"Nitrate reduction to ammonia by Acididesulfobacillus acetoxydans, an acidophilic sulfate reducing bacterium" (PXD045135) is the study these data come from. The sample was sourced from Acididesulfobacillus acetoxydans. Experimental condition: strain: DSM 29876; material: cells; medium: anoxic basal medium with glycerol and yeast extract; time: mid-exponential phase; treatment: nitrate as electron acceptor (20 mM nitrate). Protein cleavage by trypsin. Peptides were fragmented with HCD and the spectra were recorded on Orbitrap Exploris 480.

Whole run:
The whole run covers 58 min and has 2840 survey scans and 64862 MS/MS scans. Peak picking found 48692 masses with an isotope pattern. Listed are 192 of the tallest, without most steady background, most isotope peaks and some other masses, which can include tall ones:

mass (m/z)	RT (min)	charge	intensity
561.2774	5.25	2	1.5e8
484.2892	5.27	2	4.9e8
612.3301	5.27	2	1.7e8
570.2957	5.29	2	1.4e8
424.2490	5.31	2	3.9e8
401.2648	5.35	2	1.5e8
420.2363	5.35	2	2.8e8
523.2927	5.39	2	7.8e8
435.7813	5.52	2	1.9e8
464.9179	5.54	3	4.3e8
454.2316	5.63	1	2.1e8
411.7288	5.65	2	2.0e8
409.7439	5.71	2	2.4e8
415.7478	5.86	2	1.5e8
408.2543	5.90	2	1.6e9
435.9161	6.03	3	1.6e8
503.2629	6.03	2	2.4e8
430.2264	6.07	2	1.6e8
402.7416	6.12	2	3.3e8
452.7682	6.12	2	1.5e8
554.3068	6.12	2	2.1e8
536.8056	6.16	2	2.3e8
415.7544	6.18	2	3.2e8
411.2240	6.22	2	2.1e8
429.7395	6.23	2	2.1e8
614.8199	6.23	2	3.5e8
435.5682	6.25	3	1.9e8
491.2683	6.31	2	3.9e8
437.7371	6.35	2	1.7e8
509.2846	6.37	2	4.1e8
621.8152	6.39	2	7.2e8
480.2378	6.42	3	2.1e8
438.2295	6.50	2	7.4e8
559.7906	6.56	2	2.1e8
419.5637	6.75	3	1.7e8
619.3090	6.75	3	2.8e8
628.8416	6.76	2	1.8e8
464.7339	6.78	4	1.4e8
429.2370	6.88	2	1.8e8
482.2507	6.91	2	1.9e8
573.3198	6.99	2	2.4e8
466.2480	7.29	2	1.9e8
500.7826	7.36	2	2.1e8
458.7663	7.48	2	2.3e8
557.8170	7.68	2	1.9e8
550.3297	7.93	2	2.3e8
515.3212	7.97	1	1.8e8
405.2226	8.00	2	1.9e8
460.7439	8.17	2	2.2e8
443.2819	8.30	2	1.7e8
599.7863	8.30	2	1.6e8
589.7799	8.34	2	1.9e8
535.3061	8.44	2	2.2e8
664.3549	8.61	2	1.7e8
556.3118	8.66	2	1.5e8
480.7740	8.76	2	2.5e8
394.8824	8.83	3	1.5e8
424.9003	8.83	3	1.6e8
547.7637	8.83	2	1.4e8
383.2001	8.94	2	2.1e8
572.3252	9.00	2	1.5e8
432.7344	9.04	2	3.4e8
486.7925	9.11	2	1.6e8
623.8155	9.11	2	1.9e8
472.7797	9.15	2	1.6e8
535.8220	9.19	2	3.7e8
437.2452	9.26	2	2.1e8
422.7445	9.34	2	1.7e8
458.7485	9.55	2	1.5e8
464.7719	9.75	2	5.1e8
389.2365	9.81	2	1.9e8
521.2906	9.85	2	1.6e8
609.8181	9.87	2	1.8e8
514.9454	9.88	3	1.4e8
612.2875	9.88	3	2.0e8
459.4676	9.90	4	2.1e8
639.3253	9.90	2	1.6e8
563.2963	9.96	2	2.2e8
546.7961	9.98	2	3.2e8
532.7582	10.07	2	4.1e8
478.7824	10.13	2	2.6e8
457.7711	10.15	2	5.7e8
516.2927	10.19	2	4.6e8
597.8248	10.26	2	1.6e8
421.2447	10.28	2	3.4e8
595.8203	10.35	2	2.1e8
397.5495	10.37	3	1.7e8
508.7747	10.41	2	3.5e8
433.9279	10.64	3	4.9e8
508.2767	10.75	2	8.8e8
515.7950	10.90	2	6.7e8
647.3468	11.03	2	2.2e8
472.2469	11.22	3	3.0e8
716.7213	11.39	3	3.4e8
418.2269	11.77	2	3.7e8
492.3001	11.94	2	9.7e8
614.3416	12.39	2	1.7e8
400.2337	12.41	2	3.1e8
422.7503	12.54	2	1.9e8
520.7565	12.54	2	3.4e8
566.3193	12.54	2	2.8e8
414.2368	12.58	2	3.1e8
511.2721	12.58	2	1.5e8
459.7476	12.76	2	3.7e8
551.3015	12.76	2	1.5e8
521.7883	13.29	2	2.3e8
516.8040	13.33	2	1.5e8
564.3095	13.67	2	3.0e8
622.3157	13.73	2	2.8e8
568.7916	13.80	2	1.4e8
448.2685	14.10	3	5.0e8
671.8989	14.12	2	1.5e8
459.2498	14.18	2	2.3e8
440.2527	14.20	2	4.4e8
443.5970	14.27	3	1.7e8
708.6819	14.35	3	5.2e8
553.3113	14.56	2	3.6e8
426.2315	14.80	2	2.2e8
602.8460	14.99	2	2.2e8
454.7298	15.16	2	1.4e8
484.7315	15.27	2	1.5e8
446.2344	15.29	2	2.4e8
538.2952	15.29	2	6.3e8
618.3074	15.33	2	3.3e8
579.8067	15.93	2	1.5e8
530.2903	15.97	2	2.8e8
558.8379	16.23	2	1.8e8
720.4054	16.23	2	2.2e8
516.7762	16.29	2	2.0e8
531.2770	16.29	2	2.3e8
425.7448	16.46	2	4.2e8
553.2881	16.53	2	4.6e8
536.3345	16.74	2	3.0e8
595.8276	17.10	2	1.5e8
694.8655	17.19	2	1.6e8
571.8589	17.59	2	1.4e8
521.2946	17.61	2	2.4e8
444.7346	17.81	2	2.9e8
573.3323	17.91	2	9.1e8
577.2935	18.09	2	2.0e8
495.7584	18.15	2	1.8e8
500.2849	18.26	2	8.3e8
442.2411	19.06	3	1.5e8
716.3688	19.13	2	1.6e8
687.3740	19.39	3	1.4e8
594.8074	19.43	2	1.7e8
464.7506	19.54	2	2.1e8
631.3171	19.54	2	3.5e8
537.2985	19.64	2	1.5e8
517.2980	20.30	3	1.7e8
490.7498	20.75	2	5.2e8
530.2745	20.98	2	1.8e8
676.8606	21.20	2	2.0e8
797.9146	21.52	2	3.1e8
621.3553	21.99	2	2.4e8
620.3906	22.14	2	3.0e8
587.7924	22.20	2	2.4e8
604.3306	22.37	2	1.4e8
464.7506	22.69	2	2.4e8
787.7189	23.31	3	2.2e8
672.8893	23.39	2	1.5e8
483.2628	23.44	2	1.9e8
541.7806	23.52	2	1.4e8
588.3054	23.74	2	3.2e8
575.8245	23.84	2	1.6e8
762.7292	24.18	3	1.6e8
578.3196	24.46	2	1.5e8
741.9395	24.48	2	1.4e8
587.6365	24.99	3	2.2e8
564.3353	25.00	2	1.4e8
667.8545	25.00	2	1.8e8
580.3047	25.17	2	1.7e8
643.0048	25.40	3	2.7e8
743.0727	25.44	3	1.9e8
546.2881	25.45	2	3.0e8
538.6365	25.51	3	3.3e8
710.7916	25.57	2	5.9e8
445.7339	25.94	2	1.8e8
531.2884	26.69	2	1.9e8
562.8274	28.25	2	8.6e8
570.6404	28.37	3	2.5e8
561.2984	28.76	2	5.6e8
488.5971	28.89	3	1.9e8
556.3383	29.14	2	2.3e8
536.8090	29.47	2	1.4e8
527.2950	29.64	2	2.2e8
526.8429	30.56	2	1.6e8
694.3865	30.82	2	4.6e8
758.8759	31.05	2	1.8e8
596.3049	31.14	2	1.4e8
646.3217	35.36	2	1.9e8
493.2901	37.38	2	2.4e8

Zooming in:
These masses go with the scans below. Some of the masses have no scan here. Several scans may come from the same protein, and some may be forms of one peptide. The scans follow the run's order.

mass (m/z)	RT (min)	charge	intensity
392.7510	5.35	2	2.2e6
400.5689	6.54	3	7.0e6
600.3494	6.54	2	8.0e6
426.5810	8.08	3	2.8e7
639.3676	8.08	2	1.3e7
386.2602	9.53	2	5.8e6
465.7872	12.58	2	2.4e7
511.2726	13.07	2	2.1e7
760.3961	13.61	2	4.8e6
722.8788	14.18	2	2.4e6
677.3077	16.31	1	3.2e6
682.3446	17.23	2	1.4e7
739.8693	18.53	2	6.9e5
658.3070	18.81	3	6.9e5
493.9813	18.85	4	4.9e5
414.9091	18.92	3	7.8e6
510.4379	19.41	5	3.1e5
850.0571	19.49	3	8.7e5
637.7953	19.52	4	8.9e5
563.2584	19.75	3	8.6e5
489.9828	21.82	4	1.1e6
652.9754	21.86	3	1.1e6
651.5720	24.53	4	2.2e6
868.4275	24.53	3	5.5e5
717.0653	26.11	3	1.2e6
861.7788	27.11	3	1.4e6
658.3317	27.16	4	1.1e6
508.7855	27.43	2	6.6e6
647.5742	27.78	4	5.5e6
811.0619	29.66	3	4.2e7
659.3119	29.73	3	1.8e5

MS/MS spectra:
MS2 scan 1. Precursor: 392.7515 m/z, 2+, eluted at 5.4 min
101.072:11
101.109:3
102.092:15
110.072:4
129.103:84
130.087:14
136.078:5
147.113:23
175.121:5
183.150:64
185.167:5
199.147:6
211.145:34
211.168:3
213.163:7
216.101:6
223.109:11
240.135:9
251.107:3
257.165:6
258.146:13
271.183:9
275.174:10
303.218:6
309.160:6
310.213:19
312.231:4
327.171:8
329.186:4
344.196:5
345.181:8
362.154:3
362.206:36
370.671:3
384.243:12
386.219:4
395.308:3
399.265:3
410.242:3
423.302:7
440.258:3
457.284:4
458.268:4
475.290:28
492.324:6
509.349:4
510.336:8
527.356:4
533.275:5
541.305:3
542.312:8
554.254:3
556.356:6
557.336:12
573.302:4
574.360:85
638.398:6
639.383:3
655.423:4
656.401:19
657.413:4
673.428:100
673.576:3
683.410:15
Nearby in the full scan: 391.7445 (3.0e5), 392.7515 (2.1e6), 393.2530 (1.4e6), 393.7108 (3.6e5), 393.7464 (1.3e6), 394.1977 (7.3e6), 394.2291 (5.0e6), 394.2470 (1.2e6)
Ions assigned: none
Match: no confident match

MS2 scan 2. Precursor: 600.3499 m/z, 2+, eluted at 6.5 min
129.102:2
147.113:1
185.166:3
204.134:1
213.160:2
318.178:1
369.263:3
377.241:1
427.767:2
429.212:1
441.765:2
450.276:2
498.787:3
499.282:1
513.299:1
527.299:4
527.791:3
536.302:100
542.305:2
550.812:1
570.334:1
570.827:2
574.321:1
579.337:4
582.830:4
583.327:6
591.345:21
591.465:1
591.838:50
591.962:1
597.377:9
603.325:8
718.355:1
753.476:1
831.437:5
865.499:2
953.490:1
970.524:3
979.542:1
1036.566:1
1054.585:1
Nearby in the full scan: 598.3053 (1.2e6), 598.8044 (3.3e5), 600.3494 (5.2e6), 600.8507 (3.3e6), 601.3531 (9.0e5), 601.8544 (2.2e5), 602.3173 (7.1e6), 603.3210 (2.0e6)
Ions assigned: 147.113 y(1), 204.134 y(2), 318.178 y(3), 603.325 y(5), 718.355 y(6), 831.437 y(7), 550.812 y(9)^2, 213.160 b(2), 369.263 b(3), 597.377 b(5), 753.476 b(6), 377.241 b(6)^2, 441.765 b(7)^2, 498.787 b(8)^2, 527.299 b(9)^2, 129.102 y(1)-H2O, 429.212 y(4)-H2O, 970.524 y(8)-NH3, 542.305 y(9)-NH3^2, 865.499 b(7)-NH3, 979.542 b(8)-NH3, 1036.566 b(9)-NH3, 185.166 a(2), 591.345 p-H2O^2, 591.838 p-NH3^2
Match: VLRIDRENGK
Chance of being right: 99%
Not ruled out: -

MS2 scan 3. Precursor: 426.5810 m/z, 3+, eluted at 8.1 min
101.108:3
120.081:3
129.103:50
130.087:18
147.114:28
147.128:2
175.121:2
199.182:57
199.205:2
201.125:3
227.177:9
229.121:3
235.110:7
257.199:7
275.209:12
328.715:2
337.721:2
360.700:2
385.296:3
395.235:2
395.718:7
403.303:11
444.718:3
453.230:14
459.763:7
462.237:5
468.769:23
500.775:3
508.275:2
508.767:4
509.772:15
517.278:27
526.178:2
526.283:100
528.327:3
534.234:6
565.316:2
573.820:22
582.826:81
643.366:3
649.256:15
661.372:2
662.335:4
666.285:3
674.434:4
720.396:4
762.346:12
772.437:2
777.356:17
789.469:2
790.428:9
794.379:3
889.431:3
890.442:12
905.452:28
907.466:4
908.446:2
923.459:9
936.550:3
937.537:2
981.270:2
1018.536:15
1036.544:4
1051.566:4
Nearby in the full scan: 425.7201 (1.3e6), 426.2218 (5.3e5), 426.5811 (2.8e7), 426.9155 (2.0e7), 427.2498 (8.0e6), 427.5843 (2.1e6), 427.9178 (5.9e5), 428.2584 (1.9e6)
Ions assigned: 147.114 y(1), 275.209 y(2), 403.303 y(3), 674.434 y(5), 337.721 y(5)^2, 789.469 y(6), 395.235 y(6)^2, 468.769 y(7)^2, 1051.566 y(8), 526.283 y(8)^2, 582.826 y(9)^2, 227.177 b(2), 129.103 y(1)-H2O, 130.087 y(1)-NH3, 257.199 y(2)-H2O, 385.296 y(3)-H2O, 328.715 y(5)-H2O^2, 772.437 y(6)-NH3, 459.763 y(7)-H2O^2, 517.278 y(8)-H2O^2, 573.820 y(9)-H2O^2, 199.182 a(2), 201.125 internal ID-CO, 229.121 internal ID, 528.327 internal RDKK, 534.234 internal DFDR, 101.108 imm K, 120.081 imm F
Match: IIDFDRDKKK
Chance of being right: 99%
Not ruled out: -

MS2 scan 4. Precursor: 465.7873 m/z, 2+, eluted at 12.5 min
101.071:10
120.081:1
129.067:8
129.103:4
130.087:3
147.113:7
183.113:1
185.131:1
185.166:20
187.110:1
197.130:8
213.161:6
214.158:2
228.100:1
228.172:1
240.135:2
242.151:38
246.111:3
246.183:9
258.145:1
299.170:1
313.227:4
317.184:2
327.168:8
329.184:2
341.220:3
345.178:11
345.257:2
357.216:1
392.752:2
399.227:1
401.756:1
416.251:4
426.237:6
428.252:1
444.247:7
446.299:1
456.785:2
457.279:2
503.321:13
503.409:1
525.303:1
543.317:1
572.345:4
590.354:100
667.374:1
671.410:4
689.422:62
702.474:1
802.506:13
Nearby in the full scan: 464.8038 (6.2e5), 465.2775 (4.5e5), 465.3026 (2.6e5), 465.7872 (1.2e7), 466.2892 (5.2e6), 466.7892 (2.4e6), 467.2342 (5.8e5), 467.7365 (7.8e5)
Ions assigned: 147.113 y(1), 246.183 y(2), 446.299 y(4), 503.321 y(5), 590.354 y(6), 689.422 y(7), 802.506 y(8), 401.756 y(8)^2, 129.067 b(2), 242.151 b(3), 341.220 b(4), 428.252 b(5), 129.103 y(1)-H2O, 130.087 y(1)-NH3, 228.172 y(2)-H2O, 572.345 y(6)-H2O, 671.410 y(7)-H2O, 392.752 y(8)-H2O^2, 667.374 b(8)-H2O, 101.071 a(2), 214.158 a(3), 313.227 a(4), 456.785 p-H2O^2, 185.131 internal AL, 185.166 internal LV-CO, 187.110 internal VS, 213.161 internal LV, 228.100 internal SGT-H2O, 240.135 internal GTV-H2O, 246.111 internal SGT, 258.145 internal GTV, 345.178 internal VSGT, 357.216 internal LVSG
Match: GALVSGTVVK
Chance of being right: 99%
Not ruled out: -

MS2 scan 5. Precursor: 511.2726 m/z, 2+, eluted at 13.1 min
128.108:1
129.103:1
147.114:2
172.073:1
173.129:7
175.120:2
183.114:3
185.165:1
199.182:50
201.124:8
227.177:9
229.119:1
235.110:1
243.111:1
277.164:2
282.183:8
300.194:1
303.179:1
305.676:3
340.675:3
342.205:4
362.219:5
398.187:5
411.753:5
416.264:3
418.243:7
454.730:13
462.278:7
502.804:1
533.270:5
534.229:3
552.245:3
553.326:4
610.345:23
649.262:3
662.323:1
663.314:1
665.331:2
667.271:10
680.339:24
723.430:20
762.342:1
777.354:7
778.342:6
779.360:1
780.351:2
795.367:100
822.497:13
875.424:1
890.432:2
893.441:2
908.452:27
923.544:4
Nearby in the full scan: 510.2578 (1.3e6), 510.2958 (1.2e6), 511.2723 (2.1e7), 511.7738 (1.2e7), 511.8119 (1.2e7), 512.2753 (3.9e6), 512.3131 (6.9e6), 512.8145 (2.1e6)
Compared with scan 3, the neutral mass is about 256.19 Da lighter. Shared peaks include scan 3's b(2) and y(1). Moved by the same mass, divided by the ion's charge: that scan's y(5) to 418.243 (y(3) here), y(6) to 533.270 (y(4) here), y(7)^2 to 340.675 (y(5)^2 here), y(8) to 795.367 (y(6) here), y(8)^2 to 398.187 (y(6)^2 here).
Ions assigned: 147.114 y(1), 418.243 y(3), 533.270 y(4), 680.339 y(5), 340.675 y(5)^2, 795.367 y(6), 398.187 y(6)^2, 908.452 y(7), 454.730 y(7)^2, 227.177 b(2), 342.205 b(3), 875.424 b(7), 129.103 y(1)-H2O, 662.323 y(5)-H2O, 663.314 y(5)-NH3, 777.354 y(6)-H2O, 778.342 y(6)-NH3, 199.182 a(2), 229.119 internal ID
Match: IIDFDRDK
Chance of being right: 99%
Not ruled out: -
Probable second peptide in the scan: VTVLGHLQR [z=2] - 175.120 y(1), 201.124 b(2), 300.194 b(3), 303.179 y(2), 416.264 y(3), 553.326 y(4), 610.345 y(5), 723.430 y(6), 822.497 y(7), 923.544 y(8)

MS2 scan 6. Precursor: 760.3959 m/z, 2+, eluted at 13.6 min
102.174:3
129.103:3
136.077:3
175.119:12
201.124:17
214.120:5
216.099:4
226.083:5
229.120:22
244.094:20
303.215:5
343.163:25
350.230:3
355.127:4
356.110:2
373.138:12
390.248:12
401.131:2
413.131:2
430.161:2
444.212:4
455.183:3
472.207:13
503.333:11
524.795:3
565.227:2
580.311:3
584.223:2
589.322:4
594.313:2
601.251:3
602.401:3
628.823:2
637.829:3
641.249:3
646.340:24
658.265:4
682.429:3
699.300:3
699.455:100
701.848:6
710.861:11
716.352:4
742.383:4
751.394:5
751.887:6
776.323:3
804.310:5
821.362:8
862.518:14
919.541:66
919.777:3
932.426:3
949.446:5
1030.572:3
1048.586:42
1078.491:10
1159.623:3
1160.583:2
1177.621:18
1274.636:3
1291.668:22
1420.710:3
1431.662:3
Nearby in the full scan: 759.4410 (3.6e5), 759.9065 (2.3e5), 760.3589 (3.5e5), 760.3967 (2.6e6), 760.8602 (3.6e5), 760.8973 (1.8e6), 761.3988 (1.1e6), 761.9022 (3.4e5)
Ions assigned: 175.119 y(1), 303.215 y(2), 390.248 y(3), 503.333 y(4), 602.401 y(5), 699.455 y(6), 350.230 y(6)^2, 862.518 y(7), 919.541 y(8), 1048.586 y(9), 524.795 y(9)^2, 1177.621 y(10), 589.322 y(10)^2, 1291.668 y(11), 646.340 y(11)^2, 1420.710 y(12), 710.861 y(12)^2, 229.120 b(2), 343.163 b(3), 472.207 b(4), 601.251 b(5), 658.265 b(6), 682.429 y(6)-NH3, 1030.572 y(9)-H2O, 1159.623 y(10)-H2O, 580.311 y(10)-H2O^2, 1274.636 y(11)-NH3, 637.829 y(11)-NH3^2, 701.848 y(12)-H2O^2, 455.183 b(4)-NH3, 584.223 b(5)-NH3, 641.249 b(6)-NH3, 804.310 b(7)-NH3, 201.124 a(2), 444.212 a(4), 751.394 p-H2O^2, 751.887 p-NH3^2, 216.099 internal EN-CO, 226.083 internal EN-H2O, 244.094 internal EN, 355.127 internal ENE-H2O, 373.138 internal ENE, 430.161 internal NEEG, 136.077 imm Y
Match: VENEEGYPVLSKR
Chance of being right: 99%
Not ruled out: -

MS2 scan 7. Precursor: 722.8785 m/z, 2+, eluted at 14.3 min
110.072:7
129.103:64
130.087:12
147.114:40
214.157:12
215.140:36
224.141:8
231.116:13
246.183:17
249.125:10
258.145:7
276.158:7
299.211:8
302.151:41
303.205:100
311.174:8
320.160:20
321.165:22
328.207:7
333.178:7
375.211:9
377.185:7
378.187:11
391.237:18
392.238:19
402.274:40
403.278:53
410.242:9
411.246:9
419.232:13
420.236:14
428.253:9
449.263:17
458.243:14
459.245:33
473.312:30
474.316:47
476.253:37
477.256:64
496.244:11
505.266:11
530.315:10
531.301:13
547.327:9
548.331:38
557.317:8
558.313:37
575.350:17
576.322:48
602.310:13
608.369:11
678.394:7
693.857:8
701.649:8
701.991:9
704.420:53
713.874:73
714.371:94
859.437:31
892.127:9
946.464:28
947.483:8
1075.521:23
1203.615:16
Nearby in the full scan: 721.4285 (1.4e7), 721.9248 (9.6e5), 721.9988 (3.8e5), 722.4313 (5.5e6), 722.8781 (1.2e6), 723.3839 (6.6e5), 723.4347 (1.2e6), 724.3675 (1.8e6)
Ions assigned: 147.114 y(1), 276.158 y(2), 505.266 y(5), 859.437 y(8), 946.464 y(9), 1075.521 y(10), 1203.615 y(11), 602.310 y(11)^2, 129.103 y(1)-H2O, 130.087 y(1)-NH3, 258.145 y(2)-H2O, 224.141 b(2)-H2O, 214.157 a(2), 713.874 p-H2O^2, 714.371 p-NH3^2
Match: QLKESPWASAAEK
Chance of being right: 99%
Not ruled out: -

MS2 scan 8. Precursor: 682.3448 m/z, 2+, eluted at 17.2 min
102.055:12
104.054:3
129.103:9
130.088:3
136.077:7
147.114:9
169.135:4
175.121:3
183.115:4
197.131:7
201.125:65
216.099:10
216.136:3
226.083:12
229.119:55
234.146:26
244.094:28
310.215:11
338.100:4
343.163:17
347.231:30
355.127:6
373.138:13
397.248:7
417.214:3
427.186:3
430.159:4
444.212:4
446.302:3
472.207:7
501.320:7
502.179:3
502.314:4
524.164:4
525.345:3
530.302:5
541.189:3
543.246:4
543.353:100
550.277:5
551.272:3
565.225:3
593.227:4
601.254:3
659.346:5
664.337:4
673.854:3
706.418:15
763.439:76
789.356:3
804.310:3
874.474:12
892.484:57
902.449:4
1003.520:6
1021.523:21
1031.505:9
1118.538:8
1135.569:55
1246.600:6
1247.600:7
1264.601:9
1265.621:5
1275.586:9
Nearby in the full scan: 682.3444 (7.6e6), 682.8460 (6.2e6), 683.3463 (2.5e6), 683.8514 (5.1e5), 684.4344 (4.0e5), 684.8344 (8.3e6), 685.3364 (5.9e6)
Relative to scan 6, this peptide measures about 156.10 Da lighter. Recurring here: scan 6's b(2), b(3), b(4) and b(5). Shifted by that mass: scan 6's y(2) to 147.114 (y(1) here), y(3) to 234.146 (y(2) here), y(4) to 347.231 (y(3) here), y(5) to 446.302 (y(4) here), y(6) to 543.353 (y(5) here).
Ions assigned: 147.114 y(1), 234.146 y(2), 347.231 y(3), 446.302 y(4), 543.353 y(5), 706.418 y(6), 763.439 y(7), 892.484 y(8), 1021.523 y(9), 1135.569 y(10), 1264.601 y(11), 229.119 b(2), 343.163 b(3), 472.207 b(4), 601.254 b(5), 129.103 y(1)-H2O, 130.088 y(1)-NH3, 216.136 y(2)-H2O, 525.345 y(5)-H2O, 874.474 y(8)-H2O, 1003.520 y(9)-H2O, 1118.538 y(10)-NH3, 1246.600 y(11)-H2O, 804.310 b(7)-NH3, 201.125 a(2), 444.212 a(4), 169.135 internal PV-CO, 197.131 internal PV, 216.099 internal EN-CO, 226.083 internal EN-H2O, 244.094 internal EN, 310.215 internal PVL, 355.127 internal ENE-H2O, 373.138 internal ENE, 397.248 internal PVLS, 417.214 internal GYPV, 430.159 internal NEEG, 502.179 internal ENEE, 102.055 imm E, 136.077 imm Y, 1247.600 y(11)-H2O+i
Match: VENEEGYPVLSK
Chance of being right: 99%
Not ruled out: -

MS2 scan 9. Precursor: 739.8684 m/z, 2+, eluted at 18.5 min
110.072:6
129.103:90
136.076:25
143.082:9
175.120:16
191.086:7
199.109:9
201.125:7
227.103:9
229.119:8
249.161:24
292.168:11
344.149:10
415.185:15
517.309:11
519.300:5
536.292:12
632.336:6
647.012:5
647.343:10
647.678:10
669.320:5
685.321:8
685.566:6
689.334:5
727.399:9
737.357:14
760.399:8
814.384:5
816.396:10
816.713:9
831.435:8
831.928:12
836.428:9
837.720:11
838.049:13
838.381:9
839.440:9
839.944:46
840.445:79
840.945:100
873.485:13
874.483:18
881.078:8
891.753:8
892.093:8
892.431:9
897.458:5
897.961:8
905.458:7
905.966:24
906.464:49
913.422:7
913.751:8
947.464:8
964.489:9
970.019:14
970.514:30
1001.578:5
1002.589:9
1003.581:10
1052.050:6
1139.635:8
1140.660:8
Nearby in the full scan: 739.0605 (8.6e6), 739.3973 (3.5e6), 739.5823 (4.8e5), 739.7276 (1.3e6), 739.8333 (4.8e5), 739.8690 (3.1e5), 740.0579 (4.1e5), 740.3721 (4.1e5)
Ions assigned: 737.357 y(7), 836.428 y(8), 964.489 y(9), 229.119 b(2), 344.149 b(3), 415.185 b(4), 913.422 b(9), 129.103 y(1)-H2O, 947.464 y(9)-NH3, 201.125 a(2)
Match: VEDAVQVGDM(ox)ISAK at M+1
Chance of being right: 90%
Not ruled out: -

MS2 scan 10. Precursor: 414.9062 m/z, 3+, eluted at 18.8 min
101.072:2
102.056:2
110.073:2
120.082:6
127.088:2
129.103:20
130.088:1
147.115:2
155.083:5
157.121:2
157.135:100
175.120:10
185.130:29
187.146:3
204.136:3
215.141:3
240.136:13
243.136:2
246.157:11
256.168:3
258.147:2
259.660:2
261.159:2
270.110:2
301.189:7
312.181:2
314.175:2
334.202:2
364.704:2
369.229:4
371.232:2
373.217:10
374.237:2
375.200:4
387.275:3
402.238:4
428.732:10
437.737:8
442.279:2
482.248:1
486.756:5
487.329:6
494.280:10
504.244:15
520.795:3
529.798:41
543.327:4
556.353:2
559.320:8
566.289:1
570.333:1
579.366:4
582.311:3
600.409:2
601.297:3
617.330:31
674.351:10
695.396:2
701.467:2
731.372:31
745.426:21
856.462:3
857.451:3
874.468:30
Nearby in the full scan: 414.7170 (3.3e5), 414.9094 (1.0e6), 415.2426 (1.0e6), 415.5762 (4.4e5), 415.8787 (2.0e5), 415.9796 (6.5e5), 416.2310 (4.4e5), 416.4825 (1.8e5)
Ions assigned: 175.120 y(1), 246.157 y(2), 375.200 y(3), 504.244 y(4), 617.330 y(5), 745.426 y(6), 373.217 y(6)^2, 874.468 y(7), 437.737 y(7)^2, 494.280 y(8)^2, 529.798 y(9)^2, 185.130 b(2), 256.168 b(3), 364.704 y(6)-NH3^2, 856.462 y(7)-H2O, 428.732 y(7)-H2O^2, 520.795 y(9)-H2O^2, 157.135 a(2), 215.141 internal IE-CO, 240.136 internal EK-H2O, 243.136 internal IE, 258.147 internal EK, 314.175 internal AIE, 371.232 internal IEK, 102.056 imm E
Match: AIAIEKLEEAR
Chance of being right: 90%
Not ruled out: -
Probable second peptide in the scan: LLHAM(ox)IFTPGK [z=3] - 147.115 y(1), 204.136 y(2), 301.189 y(3), 402.238 y(4), 582.311 b(5), 695.396 b(6)

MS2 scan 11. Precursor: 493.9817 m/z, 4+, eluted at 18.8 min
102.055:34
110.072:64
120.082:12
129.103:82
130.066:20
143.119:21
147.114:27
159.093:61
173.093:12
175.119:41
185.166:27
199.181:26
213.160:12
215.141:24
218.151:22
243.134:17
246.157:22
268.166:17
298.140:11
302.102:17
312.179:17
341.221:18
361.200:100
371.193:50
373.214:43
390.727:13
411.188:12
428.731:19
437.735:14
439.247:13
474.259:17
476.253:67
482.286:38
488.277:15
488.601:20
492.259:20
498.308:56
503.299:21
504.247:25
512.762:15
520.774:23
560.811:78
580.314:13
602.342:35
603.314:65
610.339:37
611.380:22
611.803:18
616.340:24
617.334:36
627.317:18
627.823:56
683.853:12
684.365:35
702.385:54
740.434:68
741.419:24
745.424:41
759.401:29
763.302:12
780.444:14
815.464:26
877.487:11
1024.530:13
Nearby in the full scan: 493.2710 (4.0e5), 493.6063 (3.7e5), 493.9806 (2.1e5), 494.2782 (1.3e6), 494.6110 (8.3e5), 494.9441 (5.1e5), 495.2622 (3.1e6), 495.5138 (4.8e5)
Ions assigned: 175.119 y(1), 312.179 y(2), 482.286 y(4), 610.339 y(5), 780.444 y(7), 390.727 y(7)^2, 1024.530 y(9), 512.762 y(9)^2, 763.302 b(6), 504.247 y(9)-NH3^2, 102.055 a(1), 110.072 imm H, 159.093 imm W
Match: ERNM(ox)ESWDEGLQGIHR
Chance of being right: 90%
Not ruled out: -

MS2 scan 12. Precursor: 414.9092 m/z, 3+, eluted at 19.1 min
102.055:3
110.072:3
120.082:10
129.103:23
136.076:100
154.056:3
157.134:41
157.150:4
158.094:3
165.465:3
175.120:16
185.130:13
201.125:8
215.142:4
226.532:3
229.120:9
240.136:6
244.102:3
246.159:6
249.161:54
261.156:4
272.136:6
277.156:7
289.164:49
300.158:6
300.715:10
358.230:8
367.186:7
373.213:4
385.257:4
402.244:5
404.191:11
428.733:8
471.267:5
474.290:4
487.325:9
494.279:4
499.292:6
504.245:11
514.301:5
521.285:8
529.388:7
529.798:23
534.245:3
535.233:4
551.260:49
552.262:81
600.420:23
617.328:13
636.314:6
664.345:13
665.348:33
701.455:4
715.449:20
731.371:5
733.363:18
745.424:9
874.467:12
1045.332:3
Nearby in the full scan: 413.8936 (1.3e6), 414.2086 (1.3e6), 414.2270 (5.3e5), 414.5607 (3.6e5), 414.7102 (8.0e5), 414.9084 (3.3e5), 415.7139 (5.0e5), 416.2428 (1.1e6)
The same precursor as scan 10 and at about the same time. The peaks in common include scan 10's y(2), y(4), y(5), y(6), y(6)^2, y(7), y(8)^2 and y(9)^2.
Ions assigned: 175.120 y(1), 246.159 y(2), 504.245 y(4), 617.328 y(5), 745.424 y(6), 373.213 y(6)^2, 874.467 y(7), 494.279 y(8)^2, 529.798 y(9)^2, 185.130 b(2), 158.094 y(1)-NH3, 428.733 y(7)-H2O^2, 521.285 y(9)-NH3^2, 157.134 a(2), 102.055 imm E
Match: AIAIEKLEEAR
Chance of being right: 99%
Not ruled out: -

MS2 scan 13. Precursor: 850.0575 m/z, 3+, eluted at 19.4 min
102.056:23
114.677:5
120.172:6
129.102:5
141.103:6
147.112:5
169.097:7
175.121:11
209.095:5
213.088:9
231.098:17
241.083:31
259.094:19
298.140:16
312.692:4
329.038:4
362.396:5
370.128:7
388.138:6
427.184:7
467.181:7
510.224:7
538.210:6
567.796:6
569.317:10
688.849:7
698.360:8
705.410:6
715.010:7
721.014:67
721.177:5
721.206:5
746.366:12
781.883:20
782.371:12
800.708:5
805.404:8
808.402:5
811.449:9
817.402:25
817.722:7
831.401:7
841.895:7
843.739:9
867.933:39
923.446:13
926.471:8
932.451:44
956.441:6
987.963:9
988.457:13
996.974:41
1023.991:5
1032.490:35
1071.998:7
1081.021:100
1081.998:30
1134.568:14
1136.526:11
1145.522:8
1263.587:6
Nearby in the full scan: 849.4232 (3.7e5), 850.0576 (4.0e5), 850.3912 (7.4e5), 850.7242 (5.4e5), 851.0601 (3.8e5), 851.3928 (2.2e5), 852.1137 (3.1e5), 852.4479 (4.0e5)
Ions assigned: 175.121 y(1), 569.317 y(4), 698.360 y(5), 811.449 y(6), 926.471 y(7), 1134.568 y(9), 567.796 y(9)^2, 688.849 y(11)^2, 746.366 y(12)^2, 781.883 y(13)^2, 817.402 y(14)^2, 867.933 y(15)^2, 932.451 y(16)^2, 996.974 y(17)^2, 1032.490 y(18)^2, 1081.021 y(19)^2, 721.014 y(19)^3, 1145.522 y(20)^2, 259.094 b(2), 388.138 b(3), 808.402 y(14)-H2O^2, 923.446 y(16)-H2O^2, 987.963 y(17)-H2O^2, 988.457 y(17)-NH3^2, 1023.991 y(18)-NH3^2, 1071.998 y(19)-H2O^2, 1136.526 y(20)-H2O^2, 241.083 b(2)-H2O, 370.128 b(3)-H2O, 467.181 b(4)-H2O, 538.210 b(5)-H2O, 102.056 a(1), 231.098 a(2), 141.103 internal PA-CO, 169.097 internal PA, 298.140 internal EPA, 427.184 internal EEPA
Match: EEEPAEETAADLEHADLEHKER
Chance of being right: 99%
Not ruled out: -

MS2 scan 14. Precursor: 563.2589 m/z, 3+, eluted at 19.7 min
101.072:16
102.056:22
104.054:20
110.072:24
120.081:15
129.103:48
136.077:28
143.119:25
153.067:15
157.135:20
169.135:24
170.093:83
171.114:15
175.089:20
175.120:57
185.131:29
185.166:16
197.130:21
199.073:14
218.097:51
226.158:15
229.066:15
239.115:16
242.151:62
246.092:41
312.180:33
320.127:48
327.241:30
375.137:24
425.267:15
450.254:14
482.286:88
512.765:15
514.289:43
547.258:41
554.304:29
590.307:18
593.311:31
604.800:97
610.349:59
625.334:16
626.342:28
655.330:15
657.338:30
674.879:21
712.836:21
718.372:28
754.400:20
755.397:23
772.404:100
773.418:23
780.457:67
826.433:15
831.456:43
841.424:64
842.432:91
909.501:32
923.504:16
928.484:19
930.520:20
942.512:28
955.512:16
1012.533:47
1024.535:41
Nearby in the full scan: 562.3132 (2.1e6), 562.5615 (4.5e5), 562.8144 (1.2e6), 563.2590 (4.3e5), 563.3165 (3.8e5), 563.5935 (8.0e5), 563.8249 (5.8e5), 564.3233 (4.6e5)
Compared with scan 11, this peptide measures about 285.14 Da lighter. Shared peaks include scan 11's y(1), y(2), y(4), y(5), y(7), y(9) and y(9)^2.
Ions assigned: 175.120 y(1), 312.180 y(2), 425.267 y(3), 482.286 y(4), 610.349 y(5), 780.457 y(7), 909.501 y(8), 1024.535 y(9), 512.765 y(9)^2, 246.092 b(2), 375.137 b(3), 593.311 y(5)-NH3, 604.800 y(10)-H2O^2, 712.836 y(12)-H2O^2, 229.066 b(2)-NH3, 218.097 a(2), 101.072 imm Q, 102.056 imm E, 104.054 imm M, 110.072 imm H
Match: NMESW(ox)DEGLQGIHR
Chance of being right: 75%
Not ruled out: NM(ox)ESWDEGLQGIHR (prob. 20%)
The site of the modification is ambiguous.

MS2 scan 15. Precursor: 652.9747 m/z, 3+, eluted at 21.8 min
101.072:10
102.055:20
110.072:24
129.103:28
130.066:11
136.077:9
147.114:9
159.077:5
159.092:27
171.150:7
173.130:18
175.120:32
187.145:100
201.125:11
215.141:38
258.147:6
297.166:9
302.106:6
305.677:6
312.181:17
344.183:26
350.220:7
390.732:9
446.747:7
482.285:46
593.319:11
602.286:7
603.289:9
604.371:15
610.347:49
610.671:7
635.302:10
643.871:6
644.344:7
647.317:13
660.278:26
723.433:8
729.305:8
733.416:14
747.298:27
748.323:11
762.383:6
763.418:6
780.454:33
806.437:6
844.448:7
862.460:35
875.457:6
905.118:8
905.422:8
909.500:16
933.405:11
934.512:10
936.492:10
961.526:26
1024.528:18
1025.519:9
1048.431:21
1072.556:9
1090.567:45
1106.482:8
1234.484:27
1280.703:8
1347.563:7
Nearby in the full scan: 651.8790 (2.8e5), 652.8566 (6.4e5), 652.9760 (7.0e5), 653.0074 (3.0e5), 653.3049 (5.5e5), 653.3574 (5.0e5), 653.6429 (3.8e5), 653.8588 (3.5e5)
Relative to scan 11, the neutral mass is about 16.00 Da lighter. Recurring here: scan 11's y(1), y(2), y(4), y(5), y(7), y(7)^2 and y(9).
Ions assigned: 175.120 y(1), 312.181 y(2), 482.285 y(4), 610.347 y(5), 305.677 y(5)^2, 723.433 y(6), 780.454 y(7), 390.732 y(7)^2, 909.500 y(8), 1024.528 y(9), 660.278 b(5), 933.405 b(7), 1048.431 b(8), 1234.484 b(10), 1347.563 b(11), 593.319 y(5)-NH3, 297.166 y(5)-NH3^2, 763.418 y(7)-NH3, 446.747 y(8)-NH3^2, 905.422 y(15)-H2O^2, 729.305 b(6)-H2O, 102.055 a(1), 101.072 imm Q, 110.072 imm H, 159.092 imm W
Match: ERNMESWDEGLQGIHR
Chance of being right: 99%
Not ruled out: -
Probable second peptide in the scan: TIEVEEGTSLVK [z=2] - 147.114 y(1), 215.141 b(2), 344.183 b(3), 604.371 y(6), 733.416 y(7), 862.460 y(8), 961.526 y(9), 1090.567 y(10)

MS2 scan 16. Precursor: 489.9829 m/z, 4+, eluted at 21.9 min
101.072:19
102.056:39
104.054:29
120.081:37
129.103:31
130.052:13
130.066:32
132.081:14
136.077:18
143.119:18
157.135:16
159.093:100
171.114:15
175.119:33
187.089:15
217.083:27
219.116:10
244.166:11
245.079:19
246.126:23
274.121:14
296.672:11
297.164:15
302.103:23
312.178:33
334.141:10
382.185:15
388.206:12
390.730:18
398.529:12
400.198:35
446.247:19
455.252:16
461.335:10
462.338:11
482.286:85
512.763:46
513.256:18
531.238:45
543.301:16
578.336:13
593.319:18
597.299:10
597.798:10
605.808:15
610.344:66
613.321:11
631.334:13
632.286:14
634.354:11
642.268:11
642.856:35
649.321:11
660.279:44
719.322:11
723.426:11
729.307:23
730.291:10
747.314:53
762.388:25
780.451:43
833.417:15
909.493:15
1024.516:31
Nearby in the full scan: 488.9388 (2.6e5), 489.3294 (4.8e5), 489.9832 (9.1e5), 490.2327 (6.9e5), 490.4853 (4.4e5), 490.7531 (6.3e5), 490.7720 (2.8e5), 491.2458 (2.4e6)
Same neutral mass as scan 15, in a different charge state and at about the same time. Shared peaks include that scan's y(2), y(4), y(5), y(6), y(7), y(7)^2, y(8) and y(9).
Ions assigned: 175.119 y(1), 312.178 y(2), 482.286 y(4), 610.344 y(5), 723.426 y(6), 780.451 y(7), 390.730 y(7)^2, 909.493 y(8), 455.252 y(8)^2, 1024.516 y(9), 512.763 y(9)^2, 605.808 y(10)^2, 649.321 y(11)^2, 400.198 b(3), 531.238 b(4), 660.279 b(5), 747.314 b(6), 593.319 y(5)-NH3, 297.164 y(5)-NH3^2, 446.247 y(8)-H2O^2, 597.299 y(10)-NH3^2, 382.185 b(3)-H2O, 642.268 b(5)-H2O, 729.307 b(6)-H2O, 730.291 b(6)-NH3, 102.056 a(1), 632.286 a(5), 719.322 a(6), 143.119 internal GL-CO, 171.114 internal GL, 217.083 internal ES, 245.079 internal DE, 246.126 internal SW-CO, 274.121 internal SW, 101.072 imm Q, 104.054 imm M, 159.093 imm W, 597.798 y(10)-NH3^2+i
Match: ERNMESWDEGLQGIHR
Chance of being right: 99%
Not ruled out: -

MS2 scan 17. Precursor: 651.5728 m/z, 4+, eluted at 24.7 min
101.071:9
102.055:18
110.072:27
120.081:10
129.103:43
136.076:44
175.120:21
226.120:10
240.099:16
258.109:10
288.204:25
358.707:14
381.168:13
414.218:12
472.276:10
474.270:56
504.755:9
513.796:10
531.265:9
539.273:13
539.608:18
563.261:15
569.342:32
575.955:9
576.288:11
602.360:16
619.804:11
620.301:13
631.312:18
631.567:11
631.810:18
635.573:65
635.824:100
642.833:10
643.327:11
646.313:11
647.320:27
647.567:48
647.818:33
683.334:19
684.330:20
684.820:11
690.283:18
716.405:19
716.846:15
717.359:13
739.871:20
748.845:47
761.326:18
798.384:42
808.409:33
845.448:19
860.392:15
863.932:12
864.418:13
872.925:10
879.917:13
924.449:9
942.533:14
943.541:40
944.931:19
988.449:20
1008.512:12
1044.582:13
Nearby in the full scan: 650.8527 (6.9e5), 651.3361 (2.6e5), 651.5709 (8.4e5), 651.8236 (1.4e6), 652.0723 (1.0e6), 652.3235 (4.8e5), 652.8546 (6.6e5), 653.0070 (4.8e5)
Ions assigned: 175.120 y(1), 288.204 y(2), 474.270 y(4), 602.360 y(5), 716.405 y(6), 358.707 y(6)^2, 845.448 y(7), 1008.512 y(8), 504.755 y(8)^2, 683.334 y(11)^2, 739.871 y(12)^2, 808.409 y(13)^2, 539.273 y(13)^3, 690.283 b(6), 761.326 b(7), 381.168 b(7)^2, 860.392 b(8), 988.449 b(9), 563.261 b(10)^2, 619.804 b(11)^2, 684.330 b(12)^2, 748.845 b(13)^2, 798.384 b(14)^2, 879.917 b(15)^2, 414.218 y(7)-H2O^2, 863.932 y(14)-NH3^2, 924.449 b(9)-CH4SO, 635.573 p-CH4SO^4, 647.320 p-NH3^4, 240.099 internal AGE-H2O, 258.109 internal AGE, 101.071 imm Q, 102.055 imm E, 110.072 imm H, 136.076 imm Y, 539.608 y(13)^3+i, 620.301 b(11)^2+i, 635.824 p-CH4SO^4+i, 647.567 p-NH3^4+i, 647.818 p-NH3^4+2i
Match: RAGEM(ox)EAVQHLEEVYENKGEIR
Chance of being right: 99%
Not ruled out: -

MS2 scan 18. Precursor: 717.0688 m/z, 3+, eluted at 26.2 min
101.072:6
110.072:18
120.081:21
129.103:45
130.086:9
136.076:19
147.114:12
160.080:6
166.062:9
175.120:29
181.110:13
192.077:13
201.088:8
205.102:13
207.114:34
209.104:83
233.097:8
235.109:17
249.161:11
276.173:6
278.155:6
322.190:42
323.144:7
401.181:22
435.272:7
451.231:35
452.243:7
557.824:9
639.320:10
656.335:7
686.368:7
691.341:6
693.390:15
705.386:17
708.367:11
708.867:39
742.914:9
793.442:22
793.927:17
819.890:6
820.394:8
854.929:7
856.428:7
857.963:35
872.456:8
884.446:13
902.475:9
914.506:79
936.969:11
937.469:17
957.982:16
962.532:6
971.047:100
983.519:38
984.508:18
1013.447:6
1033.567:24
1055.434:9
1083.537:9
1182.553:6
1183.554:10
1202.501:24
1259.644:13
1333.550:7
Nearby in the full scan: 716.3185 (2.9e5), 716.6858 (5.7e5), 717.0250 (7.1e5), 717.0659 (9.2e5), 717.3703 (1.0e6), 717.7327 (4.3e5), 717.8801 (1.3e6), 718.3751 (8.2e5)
Ions assigned: 175.120 y(1), 557.824 y(10)^2, 686.368 y(12)^2, 742.914 y(13)^2, 793.442 y(14)^2, 857.963 y(15)^2, 914.506 y(16)^2, 971.047 y(17)^2, 693.390 y(18)^3, 209.104 b(2), 322.190 b(3), 435.272 b(4), 962.532 y(17)-NH3^2, 181.110 a(2), 101.072 imm Q, 110.072 imm H
Match: AHLLETLQEGETVQGIVRR
Chance of being right: 90%
Not ruled out: -
Probable second peptide in the scan: REDGVVLVDFER [z=2] - 401.181 b(3), 451.231 y(3), 656.335 b(6), 983.519 b(9), 1033.567 y(9)

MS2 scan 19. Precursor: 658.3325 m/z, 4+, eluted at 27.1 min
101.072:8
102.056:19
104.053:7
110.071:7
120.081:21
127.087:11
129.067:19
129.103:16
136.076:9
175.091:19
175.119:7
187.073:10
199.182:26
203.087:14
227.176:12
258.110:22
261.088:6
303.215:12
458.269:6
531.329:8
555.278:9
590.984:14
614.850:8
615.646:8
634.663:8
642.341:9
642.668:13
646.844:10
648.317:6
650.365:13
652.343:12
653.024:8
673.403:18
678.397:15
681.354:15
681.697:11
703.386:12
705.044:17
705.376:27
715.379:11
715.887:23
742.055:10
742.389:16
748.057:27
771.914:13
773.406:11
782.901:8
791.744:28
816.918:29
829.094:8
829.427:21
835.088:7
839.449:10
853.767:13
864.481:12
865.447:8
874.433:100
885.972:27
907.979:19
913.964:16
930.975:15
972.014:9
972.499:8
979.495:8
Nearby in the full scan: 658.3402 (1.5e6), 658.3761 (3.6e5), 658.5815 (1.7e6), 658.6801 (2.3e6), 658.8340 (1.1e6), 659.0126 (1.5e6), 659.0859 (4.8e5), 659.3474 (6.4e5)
Ions assigned: 673.403 y(6), 458.269 y(8)^2, 782.901 y(13)^2, 839.449 y(14)^2, 907.979 y(15)^2, 972.014 y(16)^2, 705.044 y(18)^3, 748.057 y(19)^3, 791.744 y(20)^3, 853.767 y(22)^3, 129.067 b(2), 258.110 b(3), 129.103 y(1)-H2O, 101.072 a(2), 102.056 imm E, 104.053 imm M, 110.071 imm H, 136.076 imm Y, 705.376 y(18)^3+i
Match: AGEMEAVQHLEEVYENKGEIRAK
Chance of being right: 99%
Not ruled out: -

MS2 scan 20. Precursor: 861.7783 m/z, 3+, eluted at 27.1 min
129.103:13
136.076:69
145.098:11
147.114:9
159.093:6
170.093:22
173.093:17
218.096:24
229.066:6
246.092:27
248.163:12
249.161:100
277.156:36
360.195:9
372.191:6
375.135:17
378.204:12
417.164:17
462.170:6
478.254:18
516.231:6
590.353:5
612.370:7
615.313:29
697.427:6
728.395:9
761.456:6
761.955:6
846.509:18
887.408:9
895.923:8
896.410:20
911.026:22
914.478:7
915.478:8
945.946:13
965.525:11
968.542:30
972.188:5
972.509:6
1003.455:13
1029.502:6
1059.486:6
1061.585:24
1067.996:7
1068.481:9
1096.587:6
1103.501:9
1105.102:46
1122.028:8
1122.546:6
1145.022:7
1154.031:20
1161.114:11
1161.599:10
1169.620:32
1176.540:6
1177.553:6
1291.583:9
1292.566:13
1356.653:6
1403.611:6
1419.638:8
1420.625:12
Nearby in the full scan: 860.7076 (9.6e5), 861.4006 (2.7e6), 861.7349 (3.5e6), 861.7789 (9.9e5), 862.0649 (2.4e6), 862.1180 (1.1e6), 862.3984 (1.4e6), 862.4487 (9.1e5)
Ions assigned: 147.114 y(1), 590.353 y(6), 612.370 y(12)^2, 697.427 y(14)^2, 761.456 y(15)^2, 846.509 y(17)^2, 911.026 y(18)^2, 968.542 y(19)^2, 1061.585 y(20)^2, 1105.102 y(21)^2, 1169.620 y(22)^2, 246.092 b(2), 375.135 b(3), 462.170 b(4), 129.103 y(1)-H2O, 1096.587 y(21)-NH3^2, 1161.114 y(22)-NH3^2, 229.066 b(2)-NH3, 218.096 a(2), 159.093 imm W, 761.955 y(15)^2+i
Match: NMESWDEGLQGIHRGALVSGTVVK
Chance of being right: 90%
Not ruled out: -
Probable second peptide in the scan: YITAEDVGTNVQDM(ox)DWIHTETK [z=3] - 248.163 y(2), 277.156 b(2), 378.204 b(3), 478.254 y(4), 615.313 y(5), 728.395 y(6), 914.478 y(7), 1029.502 y(8), 1176.540 y(9), 1419.638 y(11)

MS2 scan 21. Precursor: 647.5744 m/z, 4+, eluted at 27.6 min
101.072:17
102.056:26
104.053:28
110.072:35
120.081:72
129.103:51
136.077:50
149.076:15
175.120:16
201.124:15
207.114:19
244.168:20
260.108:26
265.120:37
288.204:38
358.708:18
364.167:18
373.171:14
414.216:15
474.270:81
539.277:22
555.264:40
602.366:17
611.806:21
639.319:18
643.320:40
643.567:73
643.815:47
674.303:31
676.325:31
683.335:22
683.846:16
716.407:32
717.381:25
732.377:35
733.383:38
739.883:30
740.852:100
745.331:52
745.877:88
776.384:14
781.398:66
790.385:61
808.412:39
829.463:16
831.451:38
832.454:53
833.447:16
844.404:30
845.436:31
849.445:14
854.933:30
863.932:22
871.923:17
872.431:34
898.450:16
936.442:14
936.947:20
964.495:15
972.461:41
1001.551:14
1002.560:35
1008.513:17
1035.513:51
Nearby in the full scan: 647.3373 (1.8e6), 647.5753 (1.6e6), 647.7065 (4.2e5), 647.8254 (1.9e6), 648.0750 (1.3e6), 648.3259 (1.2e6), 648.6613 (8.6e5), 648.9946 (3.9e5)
Relative to scan 17, the neutral mass is about 15.99 Da lighter. Shared peaks include scan 17's y(5), y(6), y(6)^2, y(8), y(11)^2, y(12)^2, y(13)^2 and y(13)^3. Moved by the same mass, divided by the ion's charge: that scan's b(6) to 674.303, b(7) to 745.331, b(7)^2 to 373.171, b(8) to 844.404, b(9) to 972.461.
Ions assigned: 175.120 y(1), 288.204 y(2), 474.270 y(4), 602.366 y(5), 716.407 y(6), 358.708 y(6)^2, 1008.513 y(8), 683.335 y(11)^2, 739.883 y(12)^2, 808.412 y(13)^2, 539.277 y(13)^3, 872.431 y(14)^2, 414.216 b(4), 674.303 b(6), 745.331 b(7), 373.171 b(7)^2, 844.404 b(8), 972.461 b(9), 555.264 b(10)^2, 611.806 b(11)^2, 676.325 b(12)^2, 740.852 b(13)^2, 790.385 b(14)^2, 871.923 b(15)^2, 936.442 b(16)^2, 863.932 y(14)-NH3^2, 364.167 b(7)-H2O^2, 643.320 p-NH3^4, 101.072 imm Q, 102.056 imm E, 104.053 imm M, 110.072 imm H, 136.077 imm Y, 643.567 p-NH3^4+i, 643.815 p-NH3^4+2i, 936.947 b(16)^2+i
Match: RAGEMEAVQHLEEVYENKGEIR
Chance of being right: 99%
Not ruled out: -

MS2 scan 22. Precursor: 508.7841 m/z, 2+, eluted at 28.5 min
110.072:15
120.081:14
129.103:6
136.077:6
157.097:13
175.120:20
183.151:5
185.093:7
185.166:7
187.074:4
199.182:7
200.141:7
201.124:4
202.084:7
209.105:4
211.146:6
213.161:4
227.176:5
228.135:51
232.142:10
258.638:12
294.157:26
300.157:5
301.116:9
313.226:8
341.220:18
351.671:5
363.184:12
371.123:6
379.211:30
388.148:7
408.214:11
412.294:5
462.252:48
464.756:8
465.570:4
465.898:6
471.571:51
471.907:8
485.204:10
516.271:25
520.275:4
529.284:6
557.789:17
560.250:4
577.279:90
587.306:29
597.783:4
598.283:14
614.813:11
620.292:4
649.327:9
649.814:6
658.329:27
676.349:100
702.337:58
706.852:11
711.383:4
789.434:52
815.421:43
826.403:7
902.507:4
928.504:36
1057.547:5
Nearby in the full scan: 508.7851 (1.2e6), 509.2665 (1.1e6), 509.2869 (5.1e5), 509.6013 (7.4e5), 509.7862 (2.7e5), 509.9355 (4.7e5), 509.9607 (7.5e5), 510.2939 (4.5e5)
Ions assigned: 175.120 y(1), 363.184 y(3), 462.252 y(4), 577.279 y(5), 676.349 y(6), 789.434 y(7), 228.135 b(3), 341.220 b(4), 560.250 y(5)-NH3, 200.141 a(3), 313.226 a(4), 129.103 internal VG-CO, 157.097 internal VG, 185.166 internal LV-CO, 199.182 internal LL-CO, 213.161 internal LV, 227.176 internal LL
Match: GGLLVDVGMR
Chance of being right: 99%
Not ruled out: -

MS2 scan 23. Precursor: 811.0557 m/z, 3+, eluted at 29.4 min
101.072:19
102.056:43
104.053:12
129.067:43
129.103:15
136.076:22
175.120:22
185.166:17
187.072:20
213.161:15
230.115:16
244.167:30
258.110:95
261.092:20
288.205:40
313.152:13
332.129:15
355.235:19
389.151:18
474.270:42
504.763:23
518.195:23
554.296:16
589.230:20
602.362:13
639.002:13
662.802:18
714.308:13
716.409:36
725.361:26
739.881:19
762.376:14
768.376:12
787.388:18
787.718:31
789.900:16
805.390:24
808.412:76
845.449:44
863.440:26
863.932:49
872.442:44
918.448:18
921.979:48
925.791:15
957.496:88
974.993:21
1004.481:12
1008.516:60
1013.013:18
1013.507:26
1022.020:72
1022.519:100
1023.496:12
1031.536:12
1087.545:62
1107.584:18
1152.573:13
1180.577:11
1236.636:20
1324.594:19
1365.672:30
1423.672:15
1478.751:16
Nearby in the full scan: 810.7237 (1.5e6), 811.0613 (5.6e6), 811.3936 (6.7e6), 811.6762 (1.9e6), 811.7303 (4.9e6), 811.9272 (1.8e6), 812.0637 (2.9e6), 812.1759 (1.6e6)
Relative to scan 21, this peptide measures about 156.12 Da lighter. Recurring here: that scan's y(2), y(4), y(5), y(6), y(8), y(12)^2, y(13)^2 and y(14)^2. Moved by the same mass, divided by the ion's charge: scan 21's b(13)^2 to 662.802 (b(12)^2 here).
Ions assigned: 175.120 y(1), 288.205 y(2), 474.270 y(4), 602.362 y(5), 716.409 y(6), 845.449 y(7), 1008.516 y(8), 504.763 y(8)^2, 1107.584 y(9), 554.296 y(9)^2, 1236.636 y(10), 1365.672 y(11), 1478.751 y(12), 739.881 y(12)^2, 808.412 y(13)^2, 872.442 y(14)^2, 921.979 y(15)^2, 957.496 y(16)^2, 1022.020 y(17)^2, 1087.545 y(18)^2, 725.361 y(18)^3, 768.376 y(19)^3, 1180.577 y(20)^2, 787.388 y(20)^3, 129.067 b(2), 258.110 b(3), 389.151 b(4), 518.195 b(5), 589.230 b(6), 1324.594 b(12), 662.802 b(12)^2, 1423.672 b(13), 863.440 y(14)-H2O^2, 863.932 y(14)-NH3^2, 1013.013 y(17)-H2O^2, 1013.507 y(17)-NH3^2, 101.072 a(2), 230.115 a(3), 805.390 p-NH3^3, 187.072 internal GE, 261.092 internal EM, 332.129 internal MEA, 102.056 imm E, 104.053 imm M, 136.076 imm Y, 787.718 y(20)^3+i, 1022.519 y(17)^2+i
Match: AGEMEAVQHLEEVYENKGEIR
Chance of being right: 90%
Not ruled out: -

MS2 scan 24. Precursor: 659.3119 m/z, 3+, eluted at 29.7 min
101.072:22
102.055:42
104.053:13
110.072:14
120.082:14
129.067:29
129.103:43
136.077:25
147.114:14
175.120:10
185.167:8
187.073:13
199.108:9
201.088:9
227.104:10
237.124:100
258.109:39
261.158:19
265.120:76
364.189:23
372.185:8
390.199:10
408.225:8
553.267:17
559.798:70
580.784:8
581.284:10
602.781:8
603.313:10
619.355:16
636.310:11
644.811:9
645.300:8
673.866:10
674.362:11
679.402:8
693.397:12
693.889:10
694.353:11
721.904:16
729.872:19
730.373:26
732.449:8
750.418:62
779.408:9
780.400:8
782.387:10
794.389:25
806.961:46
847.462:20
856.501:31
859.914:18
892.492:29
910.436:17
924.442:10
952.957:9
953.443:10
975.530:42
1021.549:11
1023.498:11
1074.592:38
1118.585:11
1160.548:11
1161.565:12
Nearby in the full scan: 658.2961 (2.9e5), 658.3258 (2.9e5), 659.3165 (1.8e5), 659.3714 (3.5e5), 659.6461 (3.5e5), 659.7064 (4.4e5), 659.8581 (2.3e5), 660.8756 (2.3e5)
Compared with scan 23, this peptide measures about 455.23 Da lighter. The peaks in common include that scan's b(2) and b(3). Moved by the same mass, divided by the ion's charge: that scan's y(11) to 910.436 (y(7) here), y(12) to 1023.498 (y(8) here), y(13)^2 to 580.784 (y(9)^2 here), y(14)^2 to 644.811 (y(10)^2 here), y(15)^2 to 694.353 (y(11)^2 here).
Ions assigned: 147.114 y(1), 261.158 y(2), 390.199 y(3), 553.267 y(4), 910.436 y(7), 1023.498 y(8), 1160.548 y(9), 580.784 y(9)^2, 644.811 y(10)^2, 694.353 y(11)^2, 729.872 y(12)^2, 794.389 y(13)^2, 859.914 y(14)^2, 924.442 y(15)^2, 952.957 y(16)^2, 129.067 b(2), 258.109 b(3), 129.103 y(1)-H2O, 372.185 y(3)-H2O, 636.310 y(10)-NH3^2, 101.072 a(2), 102.055 imm E, 104.053 imm M, 110.072 imm H, 136.077 imm Y, 581.284 y(9)^2+i, 730.373 y(12)^2+i
Match: AGEMEAVQHLEEVYENK
Chance of being right: 99%
Not ruled out: -

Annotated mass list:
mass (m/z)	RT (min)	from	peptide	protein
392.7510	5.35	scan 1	no label	-
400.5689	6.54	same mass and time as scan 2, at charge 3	VLRIDRENGK	ispH
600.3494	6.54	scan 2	VLRIDRENGK	ispH
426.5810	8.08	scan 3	IIDFDRDKKK	ispH
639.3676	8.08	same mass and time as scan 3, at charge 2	IIDFDRDKKK	ispH
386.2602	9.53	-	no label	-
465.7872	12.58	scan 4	GALVSGTVVK	ispH
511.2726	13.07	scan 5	IIDFDRDK	ispH
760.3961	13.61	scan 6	VENEEGYPVLSKR	ispH
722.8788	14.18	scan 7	QLKESPWASAAEK	ispH
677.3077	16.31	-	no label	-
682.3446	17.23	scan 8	VENEEGYPVLSK	ispH
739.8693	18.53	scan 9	VEDAVQVGDM(ox)ISAK at M+1	ispH
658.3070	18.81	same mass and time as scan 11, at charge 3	ERNM(ox)ESWDEGLQGIHR	ispH
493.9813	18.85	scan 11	ERNM(ox)ESWDEGLQGIHR	ispH
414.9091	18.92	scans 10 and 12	AIAIEKLEEAR	ispH
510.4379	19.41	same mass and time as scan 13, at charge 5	EEEPAEETAADLEHADLEHKER	ispH
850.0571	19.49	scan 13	EEEPAEETAADLEHADLEHKER	ispH
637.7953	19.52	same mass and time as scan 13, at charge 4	EEEPAEETAADLEHADLEHKER	ispH
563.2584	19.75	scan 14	NMESW(ox)DEGLQGIHR (site uncertain)	ispH
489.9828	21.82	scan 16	ERNMESWDEGLQGIHR	ispH
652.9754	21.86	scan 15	ERNMESWDEGLQGIHR	ispH
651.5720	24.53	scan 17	RAGEM(ox)EAVQHLEEVYENKGEIR	ispH
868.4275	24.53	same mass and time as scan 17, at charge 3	RAGEM(ox)EAVQHLEEVYENKGEIR	ispH
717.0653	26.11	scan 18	AHLLETLQEGETVQGIVRR	ispH
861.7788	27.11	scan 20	NMESWDEGLQGIHRGALVSGTVVK	ispH
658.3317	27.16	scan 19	AGEMEAVQHLEEVYENKGEIRAK	ispH
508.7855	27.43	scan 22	GGLLVDVGMR	ispH
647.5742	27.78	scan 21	RAGEMEAVQHLEEVYENKGEIR	ispH
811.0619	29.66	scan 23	AGEMEAVQHLEEVYENKGEIR	ispH
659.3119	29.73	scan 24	AGEMEAVQHLEEVYENK	ispH

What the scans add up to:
- Scans 2, 3, 4, 5, 6, 7, 8, 9, 10, 11, 12, 13, 14, 15, 16, 17, 18, 19, 20, 21, 22, 23 and 24: 19 peptides of 4-hydroxy-3-methylbut-2-enyl diphosphate reductase (ispH, A0A8S0WGN4). These scans cover residues 135-145, 289-334, 382-418, 425-434, 462-471, 489-507, 551-560, 567-579 and 623-636 of its 692 residues.